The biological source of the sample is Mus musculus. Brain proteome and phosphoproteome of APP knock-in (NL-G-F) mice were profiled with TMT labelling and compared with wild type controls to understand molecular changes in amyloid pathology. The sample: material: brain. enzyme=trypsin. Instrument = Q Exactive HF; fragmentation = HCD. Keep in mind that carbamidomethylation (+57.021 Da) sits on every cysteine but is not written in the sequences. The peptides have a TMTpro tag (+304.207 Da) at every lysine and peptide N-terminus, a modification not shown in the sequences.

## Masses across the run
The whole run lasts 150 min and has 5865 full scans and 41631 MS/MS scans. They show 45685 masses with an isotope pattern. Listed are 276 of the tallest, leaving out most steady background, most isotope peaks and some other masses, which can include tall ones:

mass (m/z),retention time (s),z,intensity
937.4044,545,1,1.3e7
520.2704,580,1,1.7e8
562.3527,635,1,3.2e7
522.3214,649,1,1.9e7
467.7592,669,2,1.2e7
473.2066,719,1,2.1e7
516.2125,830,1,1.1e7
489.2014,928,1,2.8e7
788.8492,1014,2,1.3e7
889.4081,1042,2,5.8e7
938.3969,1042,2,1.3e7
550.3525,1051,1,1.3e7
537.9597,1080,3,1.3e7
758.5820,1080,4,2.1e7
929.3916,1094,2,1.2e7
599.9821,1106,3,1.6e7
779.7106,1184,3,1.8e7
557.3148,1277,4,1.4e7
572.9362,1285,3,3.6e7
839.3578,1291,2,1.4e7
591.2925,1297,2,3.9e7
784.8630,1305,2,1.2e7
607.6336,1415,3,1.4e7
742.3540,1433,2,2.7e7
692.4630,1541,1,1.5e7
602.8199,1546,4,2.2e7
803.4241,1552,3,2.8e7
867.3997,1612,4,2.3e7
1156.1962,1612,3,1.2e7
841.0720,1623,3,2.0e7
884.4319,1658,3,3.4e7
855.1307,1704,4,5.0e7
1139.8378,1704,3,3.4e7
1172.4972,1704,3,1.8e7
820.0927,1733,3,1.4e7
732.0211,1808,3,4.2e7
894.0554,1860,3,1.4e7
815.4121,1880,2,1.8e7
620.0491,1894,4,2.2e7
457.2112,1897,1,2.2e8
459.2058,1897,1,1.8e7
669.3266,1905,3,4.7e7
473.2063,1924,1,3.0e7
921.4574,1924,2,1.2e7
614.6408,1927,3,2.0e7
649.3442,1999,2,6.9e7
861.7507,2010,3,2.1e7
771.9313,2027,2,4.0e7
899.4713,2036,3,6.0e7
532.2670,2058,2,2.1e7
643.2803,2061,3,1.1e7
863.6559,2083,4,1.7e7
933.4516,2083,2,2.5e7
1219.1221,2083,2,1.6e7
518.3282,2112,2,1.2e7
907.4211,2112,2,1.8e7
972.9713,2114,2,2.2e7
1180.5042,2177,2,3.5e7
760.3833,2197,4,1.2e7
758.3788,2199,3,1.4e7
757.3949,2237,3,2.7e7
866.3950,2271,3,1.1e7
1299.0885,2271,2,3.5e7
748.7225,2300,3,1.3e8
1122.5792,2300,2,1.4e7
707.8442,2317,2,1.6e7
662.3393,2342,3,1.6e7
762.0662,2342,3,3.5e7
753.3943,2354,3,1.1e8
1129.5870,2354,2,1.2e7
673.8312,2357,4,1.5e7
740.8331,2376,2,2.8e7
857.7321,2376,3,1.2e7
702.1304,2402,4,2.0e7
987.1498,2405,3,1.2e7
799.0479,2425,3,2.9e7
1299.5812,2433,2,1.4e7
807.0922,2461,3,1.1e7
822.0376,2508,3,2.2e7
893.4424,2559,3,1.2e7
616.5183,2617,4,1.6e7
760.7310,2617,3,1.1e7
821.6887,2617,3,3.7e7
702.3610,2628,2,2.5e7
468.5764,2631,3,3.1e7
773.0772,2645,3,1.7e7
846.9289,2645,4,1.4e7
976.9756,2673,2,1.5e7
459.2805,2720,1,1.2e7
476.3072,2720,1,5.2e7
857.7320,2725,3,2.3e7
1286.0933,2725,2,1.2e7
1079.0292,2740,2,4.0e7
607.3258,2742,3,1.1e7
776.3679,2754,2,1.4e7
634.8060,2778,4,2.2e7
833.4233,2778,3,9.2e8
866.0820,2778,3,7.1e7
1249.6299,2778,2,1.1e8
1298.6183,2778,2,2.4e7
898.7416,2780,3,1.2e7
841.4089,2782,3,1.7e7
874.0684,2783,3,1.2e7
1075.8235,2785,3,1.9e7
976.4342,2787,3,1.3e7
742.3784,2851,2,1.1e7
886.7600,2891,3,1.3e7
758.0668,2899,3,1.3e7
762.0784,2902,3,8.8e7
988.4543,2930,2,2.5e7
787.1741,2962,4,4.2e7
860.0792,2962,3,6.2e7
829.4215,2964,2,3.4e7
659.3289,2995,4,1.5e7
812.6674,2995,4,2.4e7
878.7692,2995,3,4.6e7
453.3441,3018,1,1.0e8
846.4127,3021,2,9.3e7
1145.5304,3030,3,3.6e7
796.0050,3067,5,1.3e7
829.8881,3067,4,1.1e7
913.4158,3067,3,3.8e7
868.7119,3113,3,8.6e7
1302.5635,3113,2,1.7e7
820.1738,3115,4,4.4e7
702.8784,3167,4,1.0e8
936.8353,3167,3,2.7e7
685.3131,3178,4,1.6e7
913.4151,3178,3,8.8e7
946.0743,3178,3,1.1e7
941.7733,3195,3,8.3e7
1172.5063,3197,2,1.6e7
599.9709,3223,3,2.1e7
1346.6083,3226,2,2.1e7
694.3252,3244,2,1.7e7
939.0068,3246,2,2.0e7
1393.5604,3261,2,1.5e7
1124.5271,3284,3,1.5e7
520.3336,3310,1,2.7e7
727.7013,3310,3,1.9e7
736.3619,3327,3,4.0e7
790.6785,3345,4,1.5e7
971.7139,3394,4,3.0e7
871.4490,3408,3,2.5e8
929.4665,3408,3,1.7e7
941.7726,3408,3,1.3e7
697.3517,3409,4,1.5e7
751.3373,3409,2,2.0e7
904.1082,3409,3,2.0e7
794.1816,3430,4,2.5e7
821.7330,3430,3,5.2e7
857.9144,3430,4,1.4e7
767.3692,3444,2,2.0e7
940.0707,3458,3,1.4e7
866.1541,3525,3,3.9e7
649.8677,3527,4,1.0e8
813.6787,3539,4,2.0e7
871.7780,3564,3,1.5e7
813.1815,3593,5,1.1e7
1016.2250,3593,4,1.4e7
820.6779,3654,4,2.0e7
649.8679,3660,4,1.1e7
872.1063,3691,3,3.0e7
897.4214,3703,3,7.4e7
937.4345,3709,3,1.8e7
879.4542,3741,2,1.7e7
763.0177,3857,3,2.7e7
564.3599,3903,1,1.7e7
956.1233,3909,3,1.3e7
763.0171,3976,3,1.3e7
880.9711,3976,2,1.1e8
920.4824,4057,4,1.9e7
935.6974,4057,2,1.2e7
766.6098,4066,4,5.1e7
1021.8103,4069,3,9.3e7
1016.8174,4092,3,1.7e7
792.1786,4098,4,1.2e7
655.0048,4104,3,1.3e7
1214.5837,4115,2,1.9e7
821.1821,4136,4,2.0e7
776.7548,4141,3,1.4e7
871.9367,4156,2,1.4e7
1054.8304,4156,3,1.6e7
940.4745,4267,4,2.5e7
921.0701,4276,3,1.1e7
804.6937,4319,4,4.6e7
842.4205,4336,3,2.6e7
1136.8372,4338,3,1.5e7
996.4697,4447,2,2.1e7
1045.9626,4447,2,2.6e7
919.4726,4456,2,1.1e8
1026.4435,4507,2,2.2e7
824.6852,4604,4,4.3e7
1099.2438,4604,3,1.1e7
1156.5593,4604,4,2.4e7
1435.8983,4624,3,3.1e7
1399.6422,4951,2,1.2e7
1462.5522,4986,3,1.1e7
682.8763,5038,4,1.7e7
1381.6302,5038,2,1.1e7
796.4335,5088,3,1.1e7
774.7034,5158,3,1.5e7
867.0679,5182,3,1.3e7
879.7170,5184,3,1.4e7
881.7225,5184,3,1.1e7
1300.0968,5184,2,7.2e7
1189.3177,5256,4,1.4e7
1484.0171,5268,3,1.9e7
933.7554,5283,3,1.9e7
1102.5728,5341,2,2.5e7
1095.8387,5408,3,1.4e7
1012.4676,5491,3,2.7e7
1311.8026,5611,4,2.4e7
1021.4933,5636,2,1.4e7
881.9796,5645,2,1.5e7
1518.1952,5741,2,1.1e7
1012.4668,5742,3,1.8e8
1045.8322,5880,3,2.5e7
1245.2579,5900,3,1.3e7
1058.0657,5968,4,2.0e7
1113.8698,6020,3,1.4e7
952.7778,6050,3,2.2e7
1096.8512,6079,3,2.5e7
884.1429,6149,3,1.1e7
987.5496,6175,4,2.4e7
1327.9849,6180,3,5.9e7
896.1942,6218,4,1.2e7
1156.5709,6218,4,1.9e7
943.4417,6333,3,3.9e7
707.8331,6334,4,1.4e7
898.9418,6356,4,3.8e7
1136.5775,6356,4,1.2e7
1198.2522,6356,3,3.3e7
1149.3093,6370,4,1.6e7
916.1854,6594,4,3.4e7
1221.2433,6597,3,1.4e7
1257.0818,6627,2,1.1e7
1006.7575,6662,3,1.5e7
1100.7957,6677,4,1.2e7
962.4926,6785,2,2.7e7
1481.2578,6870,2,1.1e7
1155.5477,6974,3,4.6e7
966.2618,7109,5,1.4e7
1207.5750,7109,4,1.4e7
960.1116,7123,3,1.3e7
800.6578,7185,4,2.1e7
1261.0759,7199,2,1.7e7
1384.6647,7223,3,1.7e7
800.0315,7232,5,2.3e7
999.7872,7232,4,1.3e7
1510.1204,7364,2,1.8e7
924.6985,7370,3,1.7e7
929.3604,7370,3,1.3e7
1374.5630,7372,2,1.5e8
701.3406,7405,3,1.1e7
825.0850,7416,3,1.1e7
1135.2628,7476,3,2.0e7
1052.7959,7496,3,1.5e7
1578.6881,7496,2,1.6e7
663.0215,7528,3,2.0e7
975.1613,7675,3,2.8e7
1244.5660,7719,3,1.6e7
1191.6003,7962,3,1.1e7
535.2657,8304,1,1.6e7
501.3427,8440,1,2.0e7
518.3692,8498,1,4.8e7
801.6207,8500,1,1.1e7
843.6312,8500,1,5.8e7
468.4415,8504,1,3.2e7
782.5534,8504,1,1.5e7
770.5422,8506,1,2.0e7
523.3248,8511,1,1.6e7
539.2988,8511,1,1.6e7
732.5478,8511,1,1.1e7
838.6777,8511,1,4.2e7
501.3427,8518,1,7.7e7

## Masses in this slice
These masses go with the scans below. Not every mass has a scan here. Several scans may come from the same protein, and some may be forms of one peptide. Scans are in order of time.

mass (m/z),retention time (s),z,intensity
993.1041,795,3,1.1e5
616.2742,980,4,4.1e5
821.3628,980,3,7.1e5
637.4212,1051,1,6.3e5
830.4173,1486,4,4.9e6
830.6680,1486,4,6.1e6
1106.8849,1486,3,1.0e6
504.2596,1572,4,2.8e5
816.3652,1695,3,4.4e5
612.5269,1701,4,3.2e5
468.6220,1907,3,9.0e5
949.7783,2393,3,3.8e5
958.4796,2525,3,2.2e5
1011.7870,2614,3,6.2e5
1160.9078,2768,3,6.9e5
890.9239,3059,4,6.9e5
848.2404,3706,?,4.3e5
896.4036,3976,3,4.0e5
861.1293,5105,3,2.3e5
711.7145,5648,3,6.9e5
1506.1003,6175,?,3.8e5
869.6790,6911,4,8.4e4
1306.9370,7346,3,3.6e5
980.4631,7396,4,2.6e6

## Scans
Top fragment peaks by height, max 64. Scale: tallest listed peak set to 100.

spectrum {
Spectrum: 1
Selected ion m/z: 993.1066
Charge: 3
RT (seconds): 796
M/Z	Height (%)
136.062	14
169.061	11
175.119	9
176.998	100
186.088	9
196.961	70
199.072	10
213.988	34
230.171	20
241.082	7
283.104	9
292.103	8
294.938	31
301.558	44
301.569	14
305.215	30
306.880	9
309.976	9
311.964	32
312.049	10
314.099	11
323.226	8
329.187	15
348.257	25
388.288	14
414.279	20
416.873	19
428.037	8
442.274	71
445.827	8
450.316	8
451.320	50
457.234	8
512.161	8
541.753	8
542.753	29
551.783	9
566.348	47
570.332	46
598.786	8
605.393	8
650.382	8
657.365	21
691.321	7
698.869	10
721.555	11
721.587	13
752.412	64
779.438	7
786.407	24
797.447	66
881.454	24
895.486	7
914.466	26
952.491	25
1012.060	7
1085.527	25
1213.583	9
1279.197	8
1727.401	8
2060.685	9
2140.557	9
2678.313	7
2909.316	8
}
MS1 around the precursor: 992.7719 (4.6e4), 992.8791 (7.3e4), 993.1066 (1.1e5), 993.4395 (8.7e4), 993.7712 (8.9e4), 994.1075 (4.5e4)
Ions assigned:
451.320 → y1
566.348 → y2
752.412 → y4
881.454 → y5
952.491 → y6
442.274 → b1
570.332 → b2
657.365 → b3
329.187 → b3++
786.407 → b4
914.466 → b5
1085.527 → b7
1213.583 → b8
598.786 → b8-NH3++
691.321 → b10-NH3++
414.279 → a1
305.215 → cleaved tag
Match: HQSEQGNQGQES(+79.97)DSEAEGEDK (prob. 0.55); alternatively HQSEQGNQGQESDS(+79.97)EAEGEDK (prob. 0.40)
From: SPARC-like protein 1 (Sparcl1, P70663)

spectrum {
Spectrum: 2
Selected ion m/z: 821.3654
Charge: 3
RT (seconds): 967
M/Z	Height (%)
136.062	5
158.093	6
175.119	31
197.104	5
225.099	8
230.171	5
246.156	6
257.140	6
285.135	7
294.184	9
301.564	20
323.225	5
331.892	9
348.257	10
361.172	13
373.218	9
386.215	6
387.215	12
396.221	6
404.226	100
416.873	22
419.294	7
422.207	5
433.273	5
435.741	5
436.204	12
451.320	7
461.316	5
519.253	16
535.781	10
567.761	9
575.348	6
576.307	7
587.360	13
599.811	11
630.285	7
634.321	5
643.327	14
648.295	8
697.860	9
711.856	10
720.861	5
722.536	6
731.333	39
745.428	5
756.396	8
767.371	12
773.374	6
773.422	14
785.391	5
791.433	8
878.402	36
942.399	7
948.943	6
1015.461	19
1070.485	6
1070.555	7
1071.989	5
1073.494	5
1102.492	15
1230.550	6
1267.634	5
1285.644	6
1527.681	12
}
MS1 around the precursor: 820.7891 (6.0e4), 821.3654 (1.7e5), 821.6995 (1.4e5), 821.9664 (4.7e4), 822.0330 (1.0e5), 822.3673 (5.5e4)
Ions assigned:
175.119 → y1
246.156 → y2
404.226 → y4
519.253 → y5
648.295 → y6
942.399 → y8
461.316 → b1
436.204 → b5++
158.093 → y1-NH3
386.215 → y4-H2O
630.285 → y6-H2O
731.333 → y7-CH4SO
878.402 → y8-CH4SO
1015.461 → y9-CH4SO
1102.492 → y10-CH4SO
1230.550 → y11-CH4SO
1527.681 → y14-CH4SO
587.360 → b3-H3PO4
294.184 → b3-H3PO4++
773.422 → b5-H3PO4
387.215 → b5-H3PO4++
435.741 → b6-H3PO4++
1070.555 → b8-H3PO4
535.781 → b8-H3PO4++
599.811 → b9-H3PO4++
1285.644 → b10-H3PO4
643.327 → b10-H3PO4++
711.856 → b11-H3PO4++
785.391 → b12-H3PO4++
197.104 → int. SH-CO
225.099 → int. SH
257.140 → int. HF-CO
285.135 → int. HF
Match: RGS(+79.97)GEPAEQSHFM(+15.99)EDGTAR (prob. 0.99)
From: Caskin-1 (Caskin1, Q6P9K8)

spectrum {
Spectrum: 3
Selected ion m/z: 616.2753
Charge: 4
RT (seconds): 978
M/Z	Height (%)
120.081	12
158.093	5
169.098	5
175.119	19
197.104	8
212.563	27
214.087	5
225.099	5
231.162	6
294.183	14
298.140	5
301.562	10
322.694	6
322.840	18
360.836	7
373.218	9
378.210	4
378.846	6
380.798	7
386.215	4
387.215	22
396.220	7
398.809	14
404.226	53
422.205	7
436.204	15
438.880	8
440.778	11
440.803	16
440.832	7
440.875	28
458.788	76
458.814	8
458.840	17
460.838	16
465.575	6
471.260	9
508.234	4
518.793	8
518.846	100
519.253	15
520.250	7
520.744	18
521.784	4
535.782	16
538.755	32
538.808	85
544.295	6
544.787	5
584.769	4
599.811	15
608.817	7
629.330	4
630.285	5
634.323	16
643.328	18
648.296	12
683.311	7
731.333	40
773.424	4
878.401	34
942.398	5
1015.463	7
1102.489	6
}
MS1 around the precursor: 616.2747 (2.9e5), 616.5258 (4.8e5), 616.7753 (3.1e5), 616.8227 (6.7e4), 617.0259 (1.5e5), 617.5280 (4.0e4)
The same neutral mass as scan 2, in a different charge state and at about the same time. The peaks in common include scan 2's b5++, y1, y4, y5, y6 and y8.
Ions assigned:
175.119 → y1
404.226 → y4
519.253 → y5
648.296 → y6
942.398 → y8
231.162 → b1++
436.204 → b5++
520.250 → b7++
584.769 → b8++
158.093 → y1-NH3
386.215 → y4-H2O
630.285 → y6-H2O
731.333 → y7-CH4SO
878.401 → y8-CH4SO
1015.463 → y9-CH4SO
1102.489 → y10-CH4SO
294.183 → b3-H3PO4++
322.694 → b4-H3PO4++
773.424 → b5-H3PO4
387.215 → b5-H3PO4++
471.260 → b7-H3PO4++
535.782 → b8-H3PO4++
599.811 → b9-H3PO4++
643.328 → b10-H3PO4++
683.311 → b10-H2O++
298.140 → int. EPA
120.081 → imm(F)
Match: RGS(+79.97)GEPAEQSHFM(+15.99)EDGTAR (prob. 0.99)
From: Caskin-1 (Caskin1, Q6P9K8)

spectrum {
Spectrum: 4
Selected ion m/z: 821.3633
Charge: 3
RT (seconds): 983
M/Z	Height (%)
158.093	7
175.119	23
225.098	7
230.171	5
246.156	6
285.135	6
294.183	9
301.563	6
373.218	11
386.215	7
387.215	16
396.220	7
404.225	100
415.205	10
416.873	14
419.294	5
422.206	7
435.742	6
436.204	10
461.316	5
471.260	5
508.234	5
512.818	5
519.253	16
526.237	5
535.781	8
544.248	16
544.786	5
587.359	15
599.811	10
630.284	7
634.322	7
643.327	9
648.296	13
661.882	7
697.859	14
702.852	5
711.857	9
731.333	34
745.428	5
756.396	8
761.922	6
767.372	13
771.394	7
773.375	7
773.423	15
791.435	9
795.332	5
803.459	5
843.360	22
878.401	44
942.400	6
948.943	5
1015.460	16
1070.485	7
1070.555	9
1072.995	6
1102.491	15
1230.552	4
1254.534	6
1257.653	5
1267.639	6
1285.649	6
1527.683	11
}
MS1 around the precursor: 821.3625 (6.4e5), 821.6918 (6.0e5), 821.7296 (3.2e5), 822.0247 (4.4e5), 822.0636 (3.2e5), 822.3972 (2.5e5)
Same neutral mass as scan 3, in a different charge state and at about the same time. Recurring here: that scan's b5++, y1, y4, y5, y6 and y8.
Ions assigned:
175.119 → y1
246.156 → y2
404.225 → y4
519.253 → y5
648.296 → y6
795.332 → y7
942.400 → y8
461.316 → b1
436.204 → b5++
158.093 → y1-NH3
386.215 → y4-H2O
630.284 → y6-H2O
731.333 → y7-CH4SO
878.401 → y8-CH4SO
1015.460 → y9-CH4SO
1102.491 → y10-CH4SO
1230.552 → y11-CH4SO
1527.683 → y14-CH4SO
587.359 → b3-H3PO4
294.183 → b3-H3PO4++
773.423 → b5-H3PO4
387.215 → b5-H3PO4++
435.742 → b6-H3PO4++
471.260 → b7-H3PO4++
1070.555 → b8-H3PO4
535.781 → b8-H3PO4++
599.811 → b9-H3PO4++
1285.649 → b10-H3PO4
643.327 → b10-H3PO4++
711.857 → b11-H3PO4++
225.098 → int. SH
285.135 → int. HF
Match: RGS(+79.97)GEPAEQSHFM(+15.99)EDGTAR (prob. 0.99)
From: Caskin-1 (Caskin1, Q6P9K8)

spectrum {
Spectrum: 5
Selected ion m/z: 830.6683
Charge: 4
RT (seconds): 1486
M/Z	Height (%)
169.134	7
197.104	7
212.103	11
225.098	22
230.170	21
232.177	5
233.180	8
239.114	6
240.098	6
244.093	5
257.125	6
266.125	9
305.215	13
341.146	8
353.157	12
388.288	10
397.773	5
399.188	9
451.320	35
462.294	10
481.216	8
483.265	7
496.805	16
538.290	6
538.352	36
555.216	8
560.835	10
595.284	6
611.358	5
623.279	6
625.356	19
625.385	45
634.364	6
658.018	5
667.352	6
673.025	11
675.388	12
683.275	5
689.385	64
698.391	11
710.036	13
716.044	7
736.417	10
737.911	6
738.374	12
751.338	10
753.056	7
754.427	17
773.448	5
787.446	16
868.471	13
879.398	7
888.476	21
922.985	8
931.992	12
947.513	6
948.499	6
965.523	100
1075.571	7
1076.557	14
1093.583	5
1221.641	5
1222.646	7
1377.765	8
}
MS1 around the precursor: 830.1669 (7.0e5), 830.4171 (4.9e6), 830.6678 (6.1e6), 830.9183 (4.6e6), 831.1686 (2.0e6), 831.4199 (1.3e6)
Ions assigned:
451.320 → y1
538.352 → y2
625.385 → y3
754.427 → y4
868.471 → y5
965.523 → y6
483.265 → y6++
1093.583 → y7
1221.641 → y8
397.773 → b2++
462.294 → b3++
738.374 → b7++
736.417 → y4-H2O
947.513 → y6-H2O
948.499 → y6-NH3
1075.571 → y7-H2O
1076.557 → y7-NH3
538.290 → y7-H2O++
496.805 → b4-H3PO4++
560.835 → b5-H3PO4++
625.356 → b6-H3PO4++
1377.765 → b7-H3PO4
689.385 → b7-H3PO4++
737.911 → b8-H3PO4++
787.446 → b9-H3PO4++
888.476 → b11-H3PO4++
931.992 → b12-H3PO4++
197.104 → int. SH-CO
212.103 → int. PN
225.098 → int. SH
244.093 → int. NE
257.125 → int. QQ
266.125 → int. HQ
341.146 → int. PNE
353.157 → int. SHQ
399.188 → int. PVSD
481.216 → int. SHQQ
623.279 → int. PVSDSH
305.215 → cleaved tag
1222.646 → y8 iso1
Match: GKES(+79.97)QEQPVSDSHQQPNESSK picked at isotope +1 (prob. 0.99)
From: SPARC-like protein 1 (Sparcl1, P70663)

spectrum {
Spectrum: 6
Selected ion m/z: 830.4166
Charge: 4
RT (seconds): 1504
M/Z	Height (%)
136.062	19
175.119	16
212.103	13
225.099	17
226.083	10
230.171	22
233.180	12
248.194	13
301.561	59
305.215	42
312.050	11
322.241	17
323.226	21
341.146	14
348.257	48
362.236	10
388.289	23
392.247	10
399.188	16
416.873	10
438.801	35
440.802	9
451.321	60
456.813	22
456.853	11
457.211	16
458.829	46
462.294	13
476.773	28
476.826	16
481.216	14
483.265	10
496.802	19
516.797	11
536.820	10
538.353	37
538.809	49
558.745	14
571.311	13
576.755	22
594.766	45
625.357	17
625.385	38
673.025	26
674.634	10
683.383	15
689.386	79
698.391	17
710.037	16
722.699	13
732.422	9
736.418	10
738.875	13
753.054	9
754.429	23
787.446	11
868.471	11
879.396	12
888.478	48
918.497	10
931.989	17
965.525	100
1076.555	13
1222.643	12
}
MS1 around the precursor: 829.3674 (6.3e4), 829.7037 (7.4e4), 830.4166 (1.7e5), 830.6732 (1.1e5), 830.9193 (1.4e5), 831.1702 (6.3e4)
Ions assigned:
451.321 → y1
538.353 → y2
625.385 → y3
754.429 → y4
868.471 → y5
965.525 → y6
483.265 → y6++
362.236 → b1
462.294 → b3++
736.418 → y4-H2O
1076.555 → y7-NH3
496.802 → b4-H3PO4++
625.357 → b6-H3PO4++
689.386 → b7-H3PO4++
787.446 → b9-H3PO4++
888.478 → b11-H3PO4++
931.989 → b12-H3PO4++
341.146 → int. PNE
399.188 → int. PVSD
481.216 → int. SHQQ
305.215 → cleaved tag
Match: GKES(+79.97)QEQPVSDSHQQPNESSK (prob. 0.99)
From: SPARC-like protein 1 (Sparcl1, P70663)

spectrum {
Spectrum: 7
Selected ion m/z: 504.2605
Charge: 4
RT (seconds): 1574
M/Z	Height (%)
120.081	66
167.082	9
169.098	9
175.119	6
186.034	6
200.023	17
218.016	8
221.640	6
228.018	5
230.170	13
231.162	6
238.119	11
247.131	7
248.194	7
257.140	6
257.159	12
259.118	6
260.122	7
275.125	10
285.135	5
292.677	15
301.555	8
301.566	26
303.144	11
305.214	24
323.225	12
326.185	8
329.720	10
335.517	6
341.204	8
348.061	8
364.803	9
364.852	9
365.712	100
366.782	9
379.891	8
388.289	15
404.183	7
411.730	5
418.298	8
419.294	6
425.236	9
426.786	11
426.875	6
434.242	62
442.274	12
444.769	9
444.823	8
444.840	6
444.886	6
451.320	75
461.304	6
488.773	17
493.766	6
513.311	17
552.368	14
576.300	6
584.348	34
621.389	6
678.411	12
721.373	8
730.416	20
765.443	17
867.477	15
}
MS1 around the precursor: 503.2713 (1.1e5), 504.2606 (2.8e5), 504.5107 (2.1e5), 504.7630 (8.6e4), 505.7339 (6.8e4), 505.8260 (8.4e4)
Ions assigned:
451.320 → y1
552.368 → y2
231.162 → b1++
730.416 → b4
365.712 → b4++
867.477 → b5
434.242 → b5++
335.517 → b6+++
576.300 → b7++
621.389 → y3-H3PO4
678.411 → y4-H3PO4
765.443 → y5-H3PO4
425.236 → b5-H2O++
493.766 → b6-H2O++
247.131 → int. HH-CO
257.140 → int. HF-CO
275.125 → int. HH
285.135 → int. HF
120.081 → imm(F)
305.214 → cleaved tag
Match: RGPDHHFSGS(+79.97)TK (prob. 0.80); alternatively RGPDHHFS(+79.97)GSTK (prob. 0.15)
From: Metabotropic glycine receptor (Gpr158, Q8C419)

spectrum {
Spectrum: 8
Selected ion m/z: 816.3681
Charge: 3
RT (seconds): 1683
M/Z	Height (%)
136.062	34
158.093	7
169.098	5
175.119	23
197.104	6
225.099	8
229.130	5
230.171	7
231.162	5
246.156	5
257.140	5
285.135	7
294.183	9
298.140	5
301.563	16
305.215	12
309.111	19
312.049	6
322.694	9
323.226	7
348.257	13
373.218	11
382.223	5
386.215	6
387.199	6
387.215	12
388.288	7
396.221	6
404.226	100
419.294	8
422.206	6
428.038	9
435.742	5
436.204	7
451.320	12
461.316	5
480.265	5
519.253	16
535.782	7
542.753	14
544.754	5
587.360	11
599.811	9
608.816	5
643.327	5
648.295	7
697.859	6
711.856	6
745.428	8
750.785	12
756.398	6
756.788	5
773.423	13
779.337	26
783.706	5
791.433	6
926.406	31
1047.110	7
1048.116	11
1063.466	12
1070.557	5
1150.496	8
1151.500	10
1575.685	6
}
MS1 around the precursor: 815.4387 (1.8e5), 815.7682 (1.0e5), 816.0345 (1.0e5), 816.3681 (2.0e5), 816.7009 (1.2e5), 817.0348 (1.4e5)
Ions assigned:
175.119 → y1
246.156 → y2
404.226 → y4
519.253 → y5
648.295 → y6
779.337 → y7
926.406 → y8
1063.466 → y9
1150.496 → y10
1575.685 → y14
461.316 → b1
231.162 → b1++
436.204 → b5++
158.093 → y1-NH3
229.130 → y2-NH3
386.215 → y4-H2O
387.199 → y4-NH3
587.360 → b3-H3PO4
294.183 → b3-H3PO4++
322.694 → b4-H3PO4++
773.423 → b5-H3PO4
387.215 → b5-H3PO4++
435.742 → b6-H3PO4++
1070.557 → b8-H3PO4
1151.500 → b8-NH3
535.782 → b8-H3PO4++
599.811 → b9-H3PO4++
643.327 → b10-H3PO4++
711.856 → b11-H3PO4++
169.098 → int. PA
197.104 → int. SH-CO
225.099 → int. SH
257.140 → int. HF-CO
285.135 → int. HF
298.140 → int. EPA
305.215 → cleaved tag
Match: RGS(+79.97)GEPAEQSHFMEDGTAR picked at isotope +1 (prob. 0.99)
From: Caskin-1 (Caskin1, Q6P9K8)

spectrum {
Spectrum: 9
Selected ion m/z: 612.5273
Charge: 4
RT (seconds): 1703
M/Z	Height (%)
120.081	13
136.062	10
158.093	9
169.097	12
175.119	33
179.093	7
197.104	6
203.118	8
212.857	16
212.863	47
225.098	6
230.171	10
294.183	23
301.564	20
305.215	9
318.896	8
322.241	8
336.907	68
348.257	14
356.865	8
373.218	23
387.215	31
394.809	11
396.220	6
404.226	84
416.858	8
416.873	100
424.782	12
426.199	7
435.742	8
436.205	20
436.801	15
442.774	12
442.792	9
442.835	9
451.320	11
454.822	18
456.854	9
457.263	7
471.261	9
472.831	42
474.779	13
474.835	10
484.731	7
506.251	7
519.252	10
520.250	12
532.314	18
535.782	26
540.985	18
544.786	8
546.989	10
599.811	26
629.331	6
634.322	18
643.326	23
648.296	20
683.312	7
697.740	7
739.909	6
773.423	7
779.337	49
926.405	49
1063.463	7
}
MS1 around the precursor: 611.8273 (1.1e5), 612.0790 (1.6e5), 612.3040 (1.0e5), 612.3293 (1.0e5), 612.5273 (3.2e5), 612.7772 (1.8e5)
Ions assigned:
175.119 → y1
404.226 → y4
519.252 → y5
648.296 → y6
779.337 → y7
926.405 → y8
1063.463 → y9
436.205 → b5++
484.731 → b6++
520.250 → b7++
158.093 → y1-NH3
294.183 → b3-H3PO4++
773.423 → b5-H3PO4
387.215 → b5-H3PO4++
435.742 → b6-H3PO4++
471.261 → b7-H3PO4++
535.782 → b8-H3PO4++
599.811 → b9-H3PO4++
643.326 → b10-H3PO4++
683.312 → b10-H2O++
169.097 → int. PA
197.104 → int. SH-CO
225.098 → int. SH
426.199 → int. PAEQ
120.081 → imm(F)
305.215 → cleaved tag
Match: RGS(+79.97)GEPAEQSHFMEDGTAR picked at isotope +1 (prob. 0.99)
From: Caskin-1 (Caskin1, Q6P9K8)

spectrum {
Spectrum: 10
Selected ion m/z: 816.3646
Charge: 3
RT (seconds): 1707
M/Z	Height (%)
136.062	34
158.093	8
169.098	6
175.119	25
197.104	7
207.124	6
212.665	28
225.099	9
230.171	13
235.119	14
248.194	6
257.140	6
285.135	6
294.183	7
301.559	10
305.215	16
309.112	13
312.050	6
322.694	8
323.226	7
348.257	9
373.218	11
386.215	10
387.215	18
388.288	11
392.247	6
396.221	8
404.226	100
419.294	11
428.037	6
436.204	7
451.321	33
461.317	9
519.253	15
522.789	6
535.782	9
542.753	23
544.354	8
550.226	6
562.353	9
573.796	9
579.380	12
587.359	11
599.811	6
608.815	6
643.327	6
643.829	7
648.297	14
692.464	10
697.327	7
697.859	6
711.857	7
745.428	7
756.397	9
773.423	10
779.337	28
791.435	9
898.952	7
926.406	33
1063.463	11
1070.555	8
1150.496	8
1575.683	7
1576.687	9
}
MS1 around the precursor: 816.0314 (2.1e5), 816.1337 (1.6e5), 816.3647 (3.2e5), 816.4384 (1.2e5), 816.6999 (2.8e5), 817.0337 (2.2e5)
Ions assigned:
175.119 → y1
404.226 → y4
519.253 → y5
648.297 → y6
779.337 → y7
926.406 → y8
1063.463 → y9
1150.496 → y10
1575.683 → y14
461.317 → b1
436.204 → b5++
158.093 → y1-NH3
386.215 → y4-H2O
587.359 → b3-H3PO4
294.183 → b3-H3PO4++
322.694 → b4-H3PO4++
773.423 → b5-H3PO4
387.215 → b5-H3PO4++
1070.555 → b8-H3PO4
535.782 → b8-H3PO4++
599.811 → b9-H3PO4++
643.327 → b10-H3PO4++
711.857 → b11-H3PO4++
169.098 → int. PA
197.104 → int. SH-CO
225.099 → int. SH
257.140 → int. HF-CO
285.135 → int. HF
305.215 → cleaved tag
643.829 → b10-H3PO4++ iso1
1576.687 → y14 iso1
Match: RGS(+79.97)GEPAEQSHFMEDGTAR picked at isotope +1 (prob. 0.99)
From: Caskin-1 (Caskin1, Q6P9K8)

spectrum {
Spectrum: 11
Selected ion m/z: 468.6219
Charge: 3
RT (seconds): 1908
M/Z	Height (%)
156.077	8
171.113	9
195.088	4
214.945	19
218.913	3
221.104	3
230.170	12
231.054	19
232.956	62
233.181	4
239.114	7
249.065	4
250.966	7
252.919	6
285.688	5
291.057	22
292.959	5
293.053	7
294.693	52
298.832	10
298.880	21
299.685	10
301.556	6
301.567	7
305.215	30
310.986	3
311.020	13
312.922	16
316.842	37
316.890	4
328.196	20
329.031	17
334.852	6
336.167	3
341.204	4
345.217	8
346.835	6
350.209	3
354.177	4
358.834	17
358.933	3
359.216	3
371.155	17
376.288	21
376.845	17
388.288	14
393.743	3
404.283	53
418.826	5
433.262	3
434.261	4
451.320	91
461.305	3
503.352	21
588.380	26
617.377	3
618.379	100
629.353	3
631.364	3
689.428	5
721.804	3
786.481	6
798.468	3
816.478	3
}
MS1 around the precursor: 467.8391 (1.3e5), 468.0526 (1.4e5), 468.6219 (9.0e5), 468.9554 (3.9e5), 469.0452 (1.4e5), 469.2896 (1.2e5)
Ions assigned:
451.320 → y1
588.380 → y2
294.693 → y2++
689.428 → y3
345.217 → y3++
786.481 → y4
393.743 → y4++
404.283 → b1
503.352 → b2
618.379 → b3
816.478 → b5
798.468 → b5-H2O
376.288 → a1
221.104 → int. TH-H2O
239.114 → int. TH
336.167 → int. PTH
305.215 → cleaved tag
Match: VVDPTHK (prob. 0.99)
From: Alpha-1-antitrypsin 1-1 (Serpina1a, P07758) (or a close relative)

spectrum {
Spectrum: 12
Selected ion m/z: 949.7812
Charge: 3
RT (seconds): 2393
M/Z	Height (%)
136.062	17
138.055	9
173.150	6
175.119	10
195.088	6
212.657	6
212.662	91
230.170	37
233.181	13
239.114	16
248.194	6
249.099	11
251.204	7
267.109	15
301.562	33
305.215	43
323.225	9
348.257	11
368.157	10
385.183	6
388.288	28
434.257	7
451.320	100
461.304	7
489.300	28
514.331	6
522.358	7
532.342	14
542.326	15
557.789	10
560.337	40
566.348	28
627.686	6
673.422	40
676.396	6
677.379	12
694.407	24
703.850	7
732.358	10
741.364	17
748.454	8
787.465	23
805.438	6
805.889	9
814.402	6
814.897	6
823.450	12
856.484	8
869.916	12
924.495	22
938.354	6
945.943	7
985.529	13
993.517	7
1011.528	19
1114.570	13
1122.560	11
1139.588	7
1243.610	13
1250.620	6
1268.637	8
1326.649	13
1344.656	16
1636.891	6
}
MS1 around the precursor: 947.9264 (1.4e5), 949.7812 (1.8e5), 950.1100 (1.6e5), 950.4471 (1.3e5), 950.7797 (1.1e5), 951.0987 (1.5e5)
Ions assigned:
451.320 → y1
566.348 → y2
694.407 → y3
823.450 → y4
924.495 → y5
1011.528 → y6
1139.588 → y7
1268.637 → y8
489.300 → b2
560.337 → b3
673.422 → b4
787.465 → b5
676.396 → y3-H2O
677.379 → y3-NH3
805.438 → y4-H2O
993.517 → y6-H2O
1122.560 → y7-NH3
1250.620 → y8-H2O
542.326 → b3-H2O
856.484 → b6-H3PO4
985.529 → b7-H3PO4
1114.570 → b8-H3PO4
1243.610 → b9-H3PO4
1344.656 → b10-H3PO4
741.364 → b11-H3PO4++
805.889 → b12-H3PO4++
869.916 → b13-H3PO4++
461.304 → a2
532.342 → a3
239.114 → int. TH
249.099 → int. HE-H2O
267.109 → int. HE
368.157 → int. ETH
305.215 → cleaved tag
Match: PSALNS(+79.97)EEETHEQSTEQDK (prob. 0.99)
From: SPARC-like protein 1 (Sparcl1, P70663)

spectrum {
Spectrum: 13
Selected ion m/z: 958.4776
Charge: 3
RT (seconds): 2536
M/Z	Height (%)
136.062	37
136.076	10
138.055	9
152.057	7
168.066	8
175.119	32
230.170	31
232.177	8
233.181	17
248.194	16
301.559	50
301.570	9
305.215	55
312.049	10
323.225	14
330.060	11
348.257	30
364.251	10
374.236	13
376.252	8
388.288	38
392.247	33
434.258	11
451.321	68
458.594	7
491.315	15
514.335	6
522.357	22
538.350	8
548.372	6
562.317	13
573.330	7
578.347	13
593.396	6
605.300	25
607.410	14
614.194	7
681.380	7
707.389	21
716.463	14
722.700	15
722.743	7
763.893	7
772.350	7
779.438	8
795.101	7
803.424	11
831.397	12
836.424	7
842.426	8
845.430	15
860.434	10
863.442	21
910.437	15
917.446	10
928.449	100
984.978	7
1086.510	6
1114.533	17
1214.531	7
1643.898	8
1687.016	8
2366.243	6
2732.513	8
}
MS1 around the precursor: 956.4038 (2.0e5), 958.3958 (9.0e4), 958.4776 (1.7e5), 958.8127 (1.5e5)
Ions assigned:
175.119 → y1
605.300 → y7
831.397 → y9
928.449 → y10
1643.898 → y14
392.247 → b1
491.315 → b2
578.347 → b3
707.389 → b4
910.437 → y10-H2O
863.442 → b6-H3PO4
364.251 → a1
716.463 → int. SPVK
305.215 → cleaved tag
Match: SVSESS(+79.97)PGDSPVKPPEGSSGAAR (prob. 0.60); alternatively SVSES(+79.97)SPGDSPVKPPEGSSGAAR (prob. 0.25)
From: Caskin-1 (Caskin1, Q6P9K8)

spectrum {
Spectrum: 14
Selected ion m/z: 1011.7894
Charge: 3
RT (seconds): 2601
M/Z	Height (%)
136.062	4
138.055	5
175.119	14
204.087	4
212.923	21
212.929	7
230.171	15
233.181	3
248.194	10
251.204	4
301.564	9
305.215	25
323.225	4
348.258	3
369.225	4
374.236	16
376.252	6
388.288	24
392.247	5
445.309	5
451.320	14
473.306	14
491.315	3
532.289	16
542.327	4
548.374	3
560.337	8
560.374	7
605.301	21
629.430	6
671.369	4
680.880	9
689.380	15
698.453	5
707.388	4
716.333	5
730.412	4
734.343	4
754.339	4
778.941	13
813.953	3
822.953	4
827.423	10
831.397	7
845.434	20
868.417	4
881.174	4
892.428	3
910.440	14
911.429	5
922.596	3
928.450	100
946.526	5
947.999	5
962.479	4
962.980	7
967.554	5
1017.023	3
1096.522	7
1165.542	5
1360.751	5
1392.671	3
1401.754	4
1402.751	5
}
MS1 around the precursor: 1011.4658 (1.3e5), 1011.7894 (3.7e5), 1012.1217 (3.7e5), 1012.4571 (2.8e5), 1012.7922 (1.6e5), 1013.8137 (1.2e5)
Ions assigned:
175.119 → y1
605.301 → y7
734.343 → y8
831.397 → y9
928.450 → y10
1360.751 → y11
680.880 → y11++
730.412 → y12++
778.941 → y13++
392.247 → b1
491.315 → b2
707.388 → b4
716.333 → y8-H2O
910.440 → y10-H2O
911.429 → y10-NH3
947.999 → y17-H3PO4++
473.306 → b2-H2O
560.337 → b3-H2O
689.380 → b4-H2O
629.430 → int. PVK
305.215 → cleaved tag
Match: SVSES(+79.97)S(+79.97)PGDS(+79.97)PVKPPEGSSGAAR (prob. 0.60); alternatively SVS(+79.97)ESS(+79.97)PGDS(+79.97)PVKPPEGSSGAAR (prob. 0.35)
From: Caskin-1 (Caskin1, Q6P9K8)

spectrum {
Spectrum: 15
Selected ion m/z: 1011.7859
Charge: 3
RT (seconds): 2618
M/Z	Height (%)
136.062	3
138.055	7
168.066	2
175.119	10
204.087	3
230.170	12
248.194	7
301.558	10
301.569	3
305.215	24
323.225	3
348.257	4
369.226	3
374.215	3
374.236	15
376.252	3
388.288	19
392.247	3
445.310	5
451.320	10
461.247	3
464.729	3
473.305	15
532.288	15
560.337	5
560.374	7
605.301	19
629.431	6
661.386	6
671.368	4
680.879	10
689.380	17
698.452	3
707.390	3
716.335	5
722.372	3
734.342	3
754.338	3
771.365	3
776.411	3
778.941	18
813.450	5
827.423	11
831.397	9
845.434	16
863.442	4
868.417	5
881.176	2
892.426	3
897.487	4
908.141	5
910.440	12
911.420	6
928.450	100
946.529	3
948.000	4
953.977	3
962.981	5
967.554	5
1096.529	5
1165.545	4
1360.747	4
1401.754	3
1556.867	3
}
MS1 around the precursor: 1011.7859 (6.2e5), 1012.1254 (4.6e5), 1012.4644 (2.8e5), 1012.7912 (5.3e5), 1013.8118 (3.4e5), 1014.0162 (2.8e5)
Ions assigned:
175.119 → y1
374.215 → y4
461.247 → y5
605.301 → y7
734.342 → y8
831.397 → y9
928.450 → y10
464.729 → y10++
1360.747 → y11
680.879 → y11++
1556.867 → y13
778.941 → y13++
392.247 → b1
707.390 → b4
716.335 → y8-H2O
910.440 → y10-H2O
911.420 → y10-NH3
813.450 → y14-H3PO4++
948.000 → y17-H3PO4++
473.305 → b2-H2O
560.337 → b3-H2O
689.380 → b4-H2O
776.411 → b5-H3PO4
629.431 → int. PVK
305.215 → cleaved tag
Match: SVSES(+79.97)S(+79.97)PGDS(+79.97)PVKPPEGSSGAAR (prob. 0.55); alternatively SVS(+79.97)ESS(+79.97)PGDS(+79.97)PVKPPEGSSGAAR (prob. 0.30); alternatively S(+79.97)VSESS(+79.97)PGDS(+79.97)PVKPPEGSSGAAR (prob. 0.10)
From: Caskin-1 (Caskin1, Q6P9K8)

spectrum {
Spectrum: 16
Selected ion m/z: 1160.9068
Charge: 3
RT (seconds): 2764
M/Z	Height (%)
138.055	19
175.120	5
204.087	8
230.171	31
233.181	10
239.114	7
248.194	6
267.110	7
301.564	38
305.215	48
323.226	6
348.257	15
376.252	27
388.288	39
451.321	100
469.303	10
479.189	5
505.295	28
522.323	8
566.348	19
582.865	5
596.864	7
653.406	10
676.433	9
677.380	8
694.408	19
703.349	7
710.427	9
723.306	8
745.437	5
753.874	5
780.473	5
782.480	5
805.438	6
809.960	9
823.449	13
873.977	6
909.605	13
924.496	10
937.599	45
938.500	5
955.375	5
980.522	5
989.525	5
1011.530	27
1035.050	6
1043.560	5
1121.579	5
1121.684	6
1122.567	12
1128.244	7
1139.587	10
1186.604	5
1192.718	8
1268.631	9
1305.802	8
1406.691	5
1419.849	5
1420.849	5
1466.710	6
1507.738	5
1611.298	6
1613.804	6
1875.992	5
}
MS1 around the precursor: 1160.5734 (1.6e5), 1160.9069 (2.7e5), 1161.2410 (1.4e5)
Ions assigned:
451.321 → y1
566.348 → y2
694.408 → y3
823.449 → y4
924.496 → y5
1011.530 → y6
1139.587 → y7
1268.631 → y8
703.349 → y9++
753.874 → y10++
376.252 → b1
505.295 → b2
937.599 → b3
469.303 → b3++
1121.684 → b5
1192.718 → b6
596.864 → b6++
1305.802 → b7
653.406 → b7++
1419.849 → b8
710.427 → b8++
677.380 → y3-NH3
805.438 → y4-H2O
1121.579 → y7-H2O
1122.567 → y7-NH3
873.977 → b11-H3PO4++
1875.992 → b12-H3PO4
938.500 → b12-H3PO4++
348.257 → a1
909.605 → a3
239.114 → int. TH
267.110 → int. HE
305.215 → cleaved tag
1420.849 → b8 iso1
Match: AEKPSALNS(+79.97)EEETHEQSTEQDK picked at isotope +1 (prob. 0.99)
From: SPARC-like protein 1 (Sparcl1, P70663)

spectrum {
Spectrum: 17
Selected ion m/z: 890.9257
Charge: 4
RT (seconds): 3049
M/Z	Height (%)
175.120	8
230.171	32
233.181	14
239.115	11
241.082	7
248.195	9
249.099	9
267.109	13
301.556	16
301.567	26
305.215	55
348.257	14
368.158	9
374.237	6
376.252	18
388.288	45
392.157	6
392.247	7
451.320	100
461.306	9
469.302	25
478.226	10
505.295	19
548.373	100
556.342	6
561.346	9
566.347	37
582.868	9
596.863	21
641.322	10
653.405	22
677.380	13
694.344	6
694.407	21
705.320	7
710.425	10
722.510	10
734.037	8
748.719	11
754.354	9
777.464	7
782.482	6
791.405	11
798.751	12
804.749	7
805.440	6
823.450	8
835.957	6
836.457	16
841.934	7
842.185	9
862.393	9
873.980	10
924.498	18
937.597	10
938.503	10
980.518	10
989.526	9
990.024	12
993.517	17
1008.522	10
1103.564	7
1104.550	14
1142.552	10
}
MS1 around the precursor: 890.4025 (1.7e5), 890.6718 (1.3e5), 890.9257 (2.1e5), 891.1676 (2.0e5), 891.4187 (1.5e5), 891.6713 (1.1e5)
Ions assigned:
451.320 → y1
566.347 → y2
694.407 → y3
823.450 → y4
924.498 → y5
376.252 → b1
505.295 → b2
937.597 → b3
469.302 → b3++
561.346 → b5++
596.863 → b6++
653.405 → b7++
710.425 → b8++
677.380 → y3-NH3
805.440 → y4-H2O
993.517 → y6-H3PO4
694.344 → y9-H3PO4++
873.980 → b11-H3PO4++
938.503 → b12-H3PO4++
348.257 → a1
368.158 → int. ETH
305.215 → cleaved tag
Match: AEKPSALNS(+79.97)EEETHEQS(+79.97)TEQDK picked at isotope +1 (prob. 0.90)
From: SPARC-like protein 1 (Sparcl1, P70663)

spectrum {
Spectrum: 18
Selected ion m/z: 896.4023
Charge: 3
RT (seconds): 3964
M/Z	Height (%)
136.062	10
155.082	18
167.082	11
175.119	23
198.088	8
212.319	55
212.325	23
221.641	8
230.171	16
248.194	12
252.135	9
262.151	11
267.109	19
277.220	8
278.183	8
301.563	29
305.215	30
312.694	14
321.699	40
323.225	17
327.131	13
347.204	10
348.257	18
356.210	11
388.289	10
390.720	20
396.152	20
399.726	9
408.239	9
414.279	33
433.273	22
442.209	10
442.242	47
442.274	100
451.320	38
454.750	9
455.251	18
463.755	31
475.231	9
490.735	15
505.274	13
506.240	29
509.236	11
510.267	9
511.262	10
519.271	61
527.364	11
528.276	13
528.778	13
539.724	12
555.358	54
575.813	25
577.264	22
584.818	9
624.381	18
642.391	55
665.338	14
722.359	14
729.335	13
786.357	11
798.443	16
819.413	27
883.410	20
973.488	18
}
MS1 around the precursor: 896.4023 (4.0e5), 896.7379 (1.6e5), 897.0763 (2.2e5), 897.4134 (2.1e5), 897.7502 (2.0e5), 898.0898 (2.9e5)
Ions assigned:
175.119 → y1
262.151 → y2
506.240 → y4
539.724 → y10++
442.274 → b1
221.641 → b1++
555.358 → b2
278.183 → b2++
642.391 → b3
321.699 → b3++
577.264 → b7++
442.242 → y4-CH4SO
729.335 → y7-H3PO4
786.357 → y8-H3PO4
883.410 → y9-H3PO4
442.209 → y9-H3PO4++
490.735 → y10-H3PO4++
624.381 → b3-H2O
312.694 → b3-H2O++
356.210 → b4-H3PO4++
798.443 → b5-H3PO4
399.726 → b5-H3PO4++
463.755 → b6-H3PO4++
528.276 → b7-H3PO4++
584.818 → b8-H3PO4++
414.279 → a1
527.364 → a2
155.082 → int. GP
252.135 → int. GPP
327.131 → int. GDGP
305.215 → cleaved tag
528.778 → b7-H3PO4++ iso1
Match: HISS(+79.97)SQELLGDGPPGPGS(+79.97)PM(+15.99)SR picked at isotope +1 (prob. 0.50); alternatively HIS(+79.97)SSQELLGDGPPGPGS(+79.97)PM(+15.99)SR picked at isotope +1 (prob. 0.25); alternatively HISSS(+79.97)QELLGDGPPGPGS(+79.97)PM(+15.99)SR picked at isotope +1 (prob. 0.20)
From: Caskin-1 (Caskin1, Q6P9K8)

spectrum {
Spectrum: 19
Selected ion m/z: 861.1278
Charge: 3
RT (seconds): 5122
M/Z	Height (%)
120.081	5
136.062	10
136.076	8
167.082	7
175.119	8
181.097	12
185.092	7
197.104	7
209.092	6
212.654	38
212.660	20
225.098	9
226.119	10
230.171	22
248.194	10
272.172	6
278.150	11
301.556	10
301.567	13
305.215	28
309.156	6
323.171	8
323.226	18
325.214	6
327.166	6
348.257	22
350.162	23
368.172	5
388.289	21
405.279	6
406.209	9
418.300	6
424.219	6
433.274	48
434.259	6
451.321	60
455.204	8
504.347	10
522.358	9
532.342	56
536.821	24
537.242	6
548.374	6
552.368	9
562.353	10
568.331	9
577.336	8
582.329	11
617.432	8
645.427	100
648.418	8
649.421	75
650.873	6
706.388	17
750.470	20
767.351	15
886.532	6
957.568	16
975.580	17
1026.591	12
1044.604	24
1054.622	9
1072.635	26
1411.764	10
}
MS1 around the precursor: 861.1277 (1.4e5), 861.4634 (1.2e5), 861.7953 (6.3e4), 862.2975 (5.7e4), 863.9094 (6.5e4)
Ions assigned:
451.321 → y1
552.368 → y2
649.421 → y3
325.214 → y3++
750.470 → y4
975.580 → y6
1072.635 → y7
536.821 → y7++
433.274 → b1
532.342 → b2
645.427 → b3
886.532 → b6
957.568 → b7
1044.604 → b8
1054.622 → y7-H2O
1026.591 → b8-H2O
582.329 → b9-H2O++
1411.764 → b11-H3PO4
706.388 → b11-H3PO4++
405.279 → a1
504.347 → a2
617.432 → a3
167.082 → int. PS-H2O
185.092 → int. PS
197.104 → int. SH-CO
225.098 → int. SH
226.119 → int. PQ
309.156 → int. PQT-H2O
323.171 → int. PPQ
327.166 → int. PQT
424.219 → int. PPQT
537.242 → int. PSGASH
120.081 → imm(F)
305.215 → cleaved tag
Match: QVLPSGASHFT(+79.97)PPQTPTK (prob. 0.70); alternatively QVLPSGAS(+79.97)HFTPPQTPTK (prob. 0.25)
From: Caskin-1 (Caskin1, Q6P9K8)

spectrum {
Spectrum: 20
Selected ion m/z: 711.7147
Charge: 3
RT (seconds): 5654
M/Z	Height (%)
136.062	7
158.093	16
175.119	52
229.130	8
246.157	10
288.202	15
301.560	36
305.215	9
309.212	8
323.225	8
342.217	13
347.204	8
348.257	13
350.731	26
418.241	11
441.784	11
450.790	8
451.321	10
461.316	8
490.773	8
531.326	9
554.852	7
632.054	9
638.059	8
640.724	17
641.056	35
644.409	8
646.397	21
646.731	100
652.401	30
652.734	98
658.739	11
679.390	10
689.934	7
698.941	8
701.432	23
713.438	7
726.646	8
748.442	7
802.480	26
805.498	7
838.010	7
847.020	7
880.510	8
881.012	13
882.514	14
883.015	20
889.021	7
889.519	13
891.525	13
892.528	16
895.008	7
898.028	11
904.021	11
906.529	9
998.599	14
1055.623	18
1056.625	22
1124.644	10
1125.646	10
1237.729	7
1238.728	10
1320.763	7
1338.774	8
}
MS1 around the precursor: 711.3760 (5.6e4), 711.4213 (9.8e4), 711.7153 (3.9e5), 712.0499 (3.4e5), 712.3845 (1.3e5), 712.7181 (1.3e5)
Ions assigned:
175.119 → y1
246.157 → y2
347.204 → y3
418.241 → y4
531.326 → y5
644.409 → y6
701.432 → y7
802.480 → y8
998.599 → y10
1055.623 → y11
461.316 → b1
309.212 → b2++
158.093 → y1-NH3
229.130 → y2-NH3
342.217 → y7-H2O++
1124.644 → y12-H3PO4
1237.729 → y13-H3PO4
350.731 → b3-H3PO4++
490.773 → b5-H3PO4++
305.215 → cleaved tag
1056.625 → y11 iso1
1125.646 → y12-H3PO4 iso1
1238.728 → y13-H3PO4 iso1
Match: RRT(+79.97)LS(+79.97)GPVTGLLATAR (prob. 0.99)
From: Caskin-1 (Caskin1, Q6P9K8)

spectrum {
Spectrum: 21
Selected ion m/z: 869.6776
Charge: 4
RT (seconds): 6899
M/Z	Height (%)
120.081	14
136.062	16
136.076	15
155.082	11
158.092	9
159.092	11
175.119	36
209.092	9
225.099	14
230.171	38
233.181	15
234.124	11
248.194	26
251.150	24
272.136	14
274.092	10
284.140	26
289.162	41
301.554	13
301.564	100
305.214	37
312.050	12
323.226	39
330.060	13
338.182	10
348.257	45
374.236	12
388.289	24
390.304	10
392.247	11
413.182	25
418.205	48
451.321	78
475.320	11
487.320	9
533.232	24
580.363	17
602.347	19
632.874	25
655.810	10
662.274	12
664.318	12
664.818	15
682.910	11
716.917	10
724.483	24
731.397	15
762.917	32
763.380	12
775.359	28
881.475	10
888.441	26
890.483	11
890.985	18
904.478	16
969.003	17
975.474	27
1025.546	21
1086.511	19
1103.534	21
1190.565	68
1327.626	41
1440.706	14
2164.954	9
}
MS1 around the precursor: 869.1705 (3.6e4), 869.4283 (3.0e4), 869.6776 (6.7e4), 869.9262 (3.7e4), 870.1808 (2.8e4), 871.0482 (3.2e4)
Ions assigned:
175.119 → y1
289.162 → y2
418.205 → y3
533.232 → y4
662.274 → y5
775.359 → y6
888.441 → y7
975.474 → y8
1103.534 → y9
1190.565 → y10
1327.626 → y11
664.318 → y11++
1440.706 → y12
731.397 → b7++
158.092 → y1-NH3
272.136 → y2-NH3
1086.511 → y9-NH3
487.320 → b2-H3PO4
602.347 → b3-H3PO4
632.874 → b6-H3PO4++
338.182 → int. IHS
413.182 → int. PWE
159.092 → imm(W)
305.214 → cleaved tag
664.818 → y11++ iso1
Match: S(+79.97)IDKTEVCPWEIHSQSLLEDENR picked at isotope +2 (prob. 0.85); alternatively SIDKT(+79.97)EVCPWEIHSQSLLEDENR picked at isotope +2 (prob. 0.10)
From: Metabotropic glycine receptor (Gpr158, Q8C419)

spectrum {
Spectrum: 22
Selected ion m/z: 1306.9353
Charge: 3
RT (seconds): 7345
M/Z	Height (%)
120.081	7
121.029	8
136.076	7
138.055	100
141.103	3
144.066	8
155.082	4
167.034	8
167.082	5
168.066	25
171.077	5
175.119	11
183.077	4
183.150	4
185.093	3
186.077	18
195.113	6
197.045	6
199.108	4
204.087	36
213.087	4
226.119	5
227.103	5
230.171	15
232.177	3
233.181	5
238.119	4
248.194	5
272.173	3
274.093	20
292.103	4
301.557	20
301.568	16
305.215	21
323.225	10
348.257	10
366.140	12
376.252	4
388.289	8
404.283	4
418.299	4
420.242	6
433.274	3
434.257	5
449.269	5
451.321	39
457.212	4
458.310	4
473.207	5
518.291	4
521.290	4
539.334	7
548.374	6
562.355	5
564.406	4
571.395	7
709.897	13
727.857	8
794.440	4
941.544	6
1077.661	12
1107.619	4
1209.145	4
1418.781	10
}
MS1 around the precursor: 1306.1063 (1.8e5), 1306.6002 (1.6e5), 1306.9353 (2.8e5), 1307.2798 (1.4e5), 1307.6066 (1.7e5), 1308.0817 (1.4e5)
Ions assigned:
451.321 → y1
564.406 → y2
1077.661 → y6
539.334 → y6++
1418.781 → y9
709.897 → y9++
449.269 → b2
518.291 → b3-H3PO4
794.440 → b5-H3PO4
136.076 → imm(Y)
305.215 → cleaved tag
Match: SGS(+79.97)YLNSSINS(+79.97)AWSEHSLDPEDIRDELK picked at isotope +1 (prob. 0.10); alternatively SGS(+79.97)YLNS(+79.97)SINSAWSEHSLDPEDIRDELK picked at isotope +1 (prob. 0.10); alternatively SGS(+79.97)YLNSSINSAWS(+79.97)EHSLDPEDIRDELK picked at isotope +1 (prob. 0.10); alternatively SGS(+79.97)YLNSSINSAWSEHS(+79.97)LDPEDIRDELK picked at isotope +1 (prob. 0.10); alternatively something else (prob. 0.60)
From: Metabotropic glycine receptor (Gpr158, Q8C419), if the peptide is right

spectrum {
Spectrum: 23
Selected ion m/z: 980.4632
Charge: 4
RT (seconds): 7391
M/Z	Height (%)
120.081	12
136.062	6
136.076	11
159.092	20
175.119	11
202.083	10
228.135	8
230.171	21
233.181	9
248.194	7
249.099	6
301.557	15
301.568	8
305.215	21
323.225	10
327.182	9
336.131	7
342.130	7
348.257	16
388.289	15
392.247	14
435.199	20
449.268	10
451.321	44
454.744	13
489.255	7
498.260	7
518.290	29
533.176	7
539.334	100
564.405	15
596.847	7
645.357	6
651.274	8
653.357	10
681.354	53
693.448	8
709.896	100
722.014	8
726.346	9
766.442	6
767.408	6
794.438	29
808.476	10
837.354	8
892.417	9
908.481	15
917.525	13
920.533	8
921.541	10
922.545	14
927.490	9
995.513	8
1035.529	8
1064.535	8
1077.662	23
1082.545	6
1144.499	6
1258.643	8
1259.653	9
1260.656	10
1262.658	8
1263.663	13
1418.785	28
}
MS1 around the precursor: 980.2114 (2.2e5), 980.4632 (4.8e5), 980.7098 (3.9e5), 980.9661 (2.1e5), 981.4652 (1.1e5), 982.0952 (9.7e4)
Ions assigned:
451.321 → y1
564.405 → y2
693.448 → y3
808.476 → y4
1077.662 → y6
539.334 → y6++
596.847 → y7++
1418.785 → y9
709.896 → y9++
767.408 → y10++
392.247 → b1
449.268 → b2
892.417 → b5
927.490 → y13-NH3++
1035.529 → y15-NH3++
518.290 → b3-H3PO4
681.354 → b4-H3PO4
794.438 → b5-H3PO4
908.481 → b6-H3PO4
995.513 → b7-H3PO4
1082.545 → b8-H3PO4
202.083 → int. NS
228.135 → int. LN
342.130 → int. DPE
726.346 → int. PEDIRD
136.076 → imm(Y)
159.092 → imm(W)
305.215 → cleaved tag
Match: SGS(+79.97)YLNSSINS(+79.97)AWSEHSLDPEDIRDELK picked at isotope +1 (prob. 0.35); alternatively SGS(+79.97)YLNSSINSAWS(+79.97)EHSLDPEDIRDELK picked at isotope +1 (prob. 0.35); alternatively SGS(+79.97)YLNSSINSAWSEHS(+79.97)LDPEDIRDELK picked at isotope +1 (prob. 0.25)
From: Metabotropic glycine receptor (Gpr158, Q8C419)

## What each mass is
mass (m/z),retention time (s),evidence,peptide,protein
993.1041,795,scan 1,HQSEQGNQGQES(+79.97)DSEAEGEDK (site uncertain),Sparcl1
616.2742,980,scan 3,RGS(+79.97)GEPAEQSHFM(+15.99)EDGTAR,Caskin1
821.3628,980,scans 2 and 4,RGS(+79.97)GEPAEQSHFM(+15.99)EDGTAR,Caskin1
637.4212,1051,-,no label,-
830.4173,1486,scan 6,GKES(+79.97)QEQPVSDSHQQPNESSK,Sparcl1
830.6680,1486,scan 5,GKES(+79.97)QEQPVSDSHQQPNESSK picked at isotope +1,Sparcl1
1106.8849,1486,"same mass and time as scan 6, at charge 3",GKES(+79.97)QEQPVSDSHQQPNESSK,Sparcl1
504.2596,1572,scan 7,RGPDHHFSGS(+79.97)TK (site uncertain),Gpr158
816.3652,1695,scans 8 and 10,RGS(+79.97)GEPAEQSHFMEDGTAR picked at isotope +1,Caskin1
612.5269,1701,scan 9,RGS(+79.97)GEPAEQSHFMEDGTAR picked at isotope +1,Caskin1
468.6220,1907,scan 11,VVDPTHK,Serpina1a (or a close relative)
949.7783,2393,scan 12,PSALNS(+79.97)EEETHEQSTEQDK,Sparcl1
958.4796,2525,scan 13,SVSESS(+79.97)PGDSPVKPPEGSSGAAR (site uncertain),Caskin1
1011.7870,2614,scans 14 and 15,SVSES(+79.97)S(+79.97)PGDS(+79.97)PVKPPEGSSGAAR (site uncertain),Caskin1
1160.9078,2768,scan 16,AEKPSALNS(+79.97)EEETHEQSTEQDK picked at isotope +1,Sparcl1
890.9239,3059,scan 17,AEKPSALNS(+79.97)EEETHEQS(+79.97)TEQDK picked at isotope +1,Sparcl1
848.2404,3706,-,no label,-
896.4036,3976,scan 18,HISS(+79.97)SQELLGDGPPGPGS(+79.97)PM(+15.99)SR picked at isotope +1 (site uncertain),Caskin1
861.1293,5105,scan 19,QVLPSGASHFT(+79.97)PPQTPTK (site uncertain),Caskin1
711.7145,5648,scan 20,RRT(+79.97)LS(+79.97)GPVTGLLATAR,Caskin1
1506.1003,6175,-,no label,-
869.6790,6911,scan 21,S(+79.97)IDKTEVCPWEIHSQSLLEDENR picked at isotope +2 (site uncertain),Gpr158
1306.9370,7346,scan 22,SGS(+79.97)YLNSSINS(+79.97)AWSEHSLDPEDIRDELK picked at isotope +1 (only a guess),"Gpr158, if the peptide is right"
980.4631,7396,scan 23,SGS(+79.97)YLNSSINS(+79.97)AWSEHSLDPEDIRDELK picked at isotope +1 (site uncertain),Gpr158

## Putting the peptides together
- Scans 1, 5, 6, 12, 16 and 17: 4 peptides of SPARC-like protein 1 (Sparcl1, P70663). These scans cover residues 62-83, 152-172 and 259-279 of its 650 residues.
- Scans 2, 3, 4, 8, 9, 10, 13, 14, 15, 18, 19 and 20: 5 peptides of Caskin-1 (Caskin1, Q6P9K8). These scans cover residues 423-445, 706-727, 769-786 and 1065-1099 of its 1431 residues.
- Scans 7, 21 and 23: 3 peptides of Metabotropic glycine receptor (Gpr158, Q8C419). These scans cover residues 372-383, 692-719 and 1059-1081 of its 1200 residues. Scan 22 may belong here too.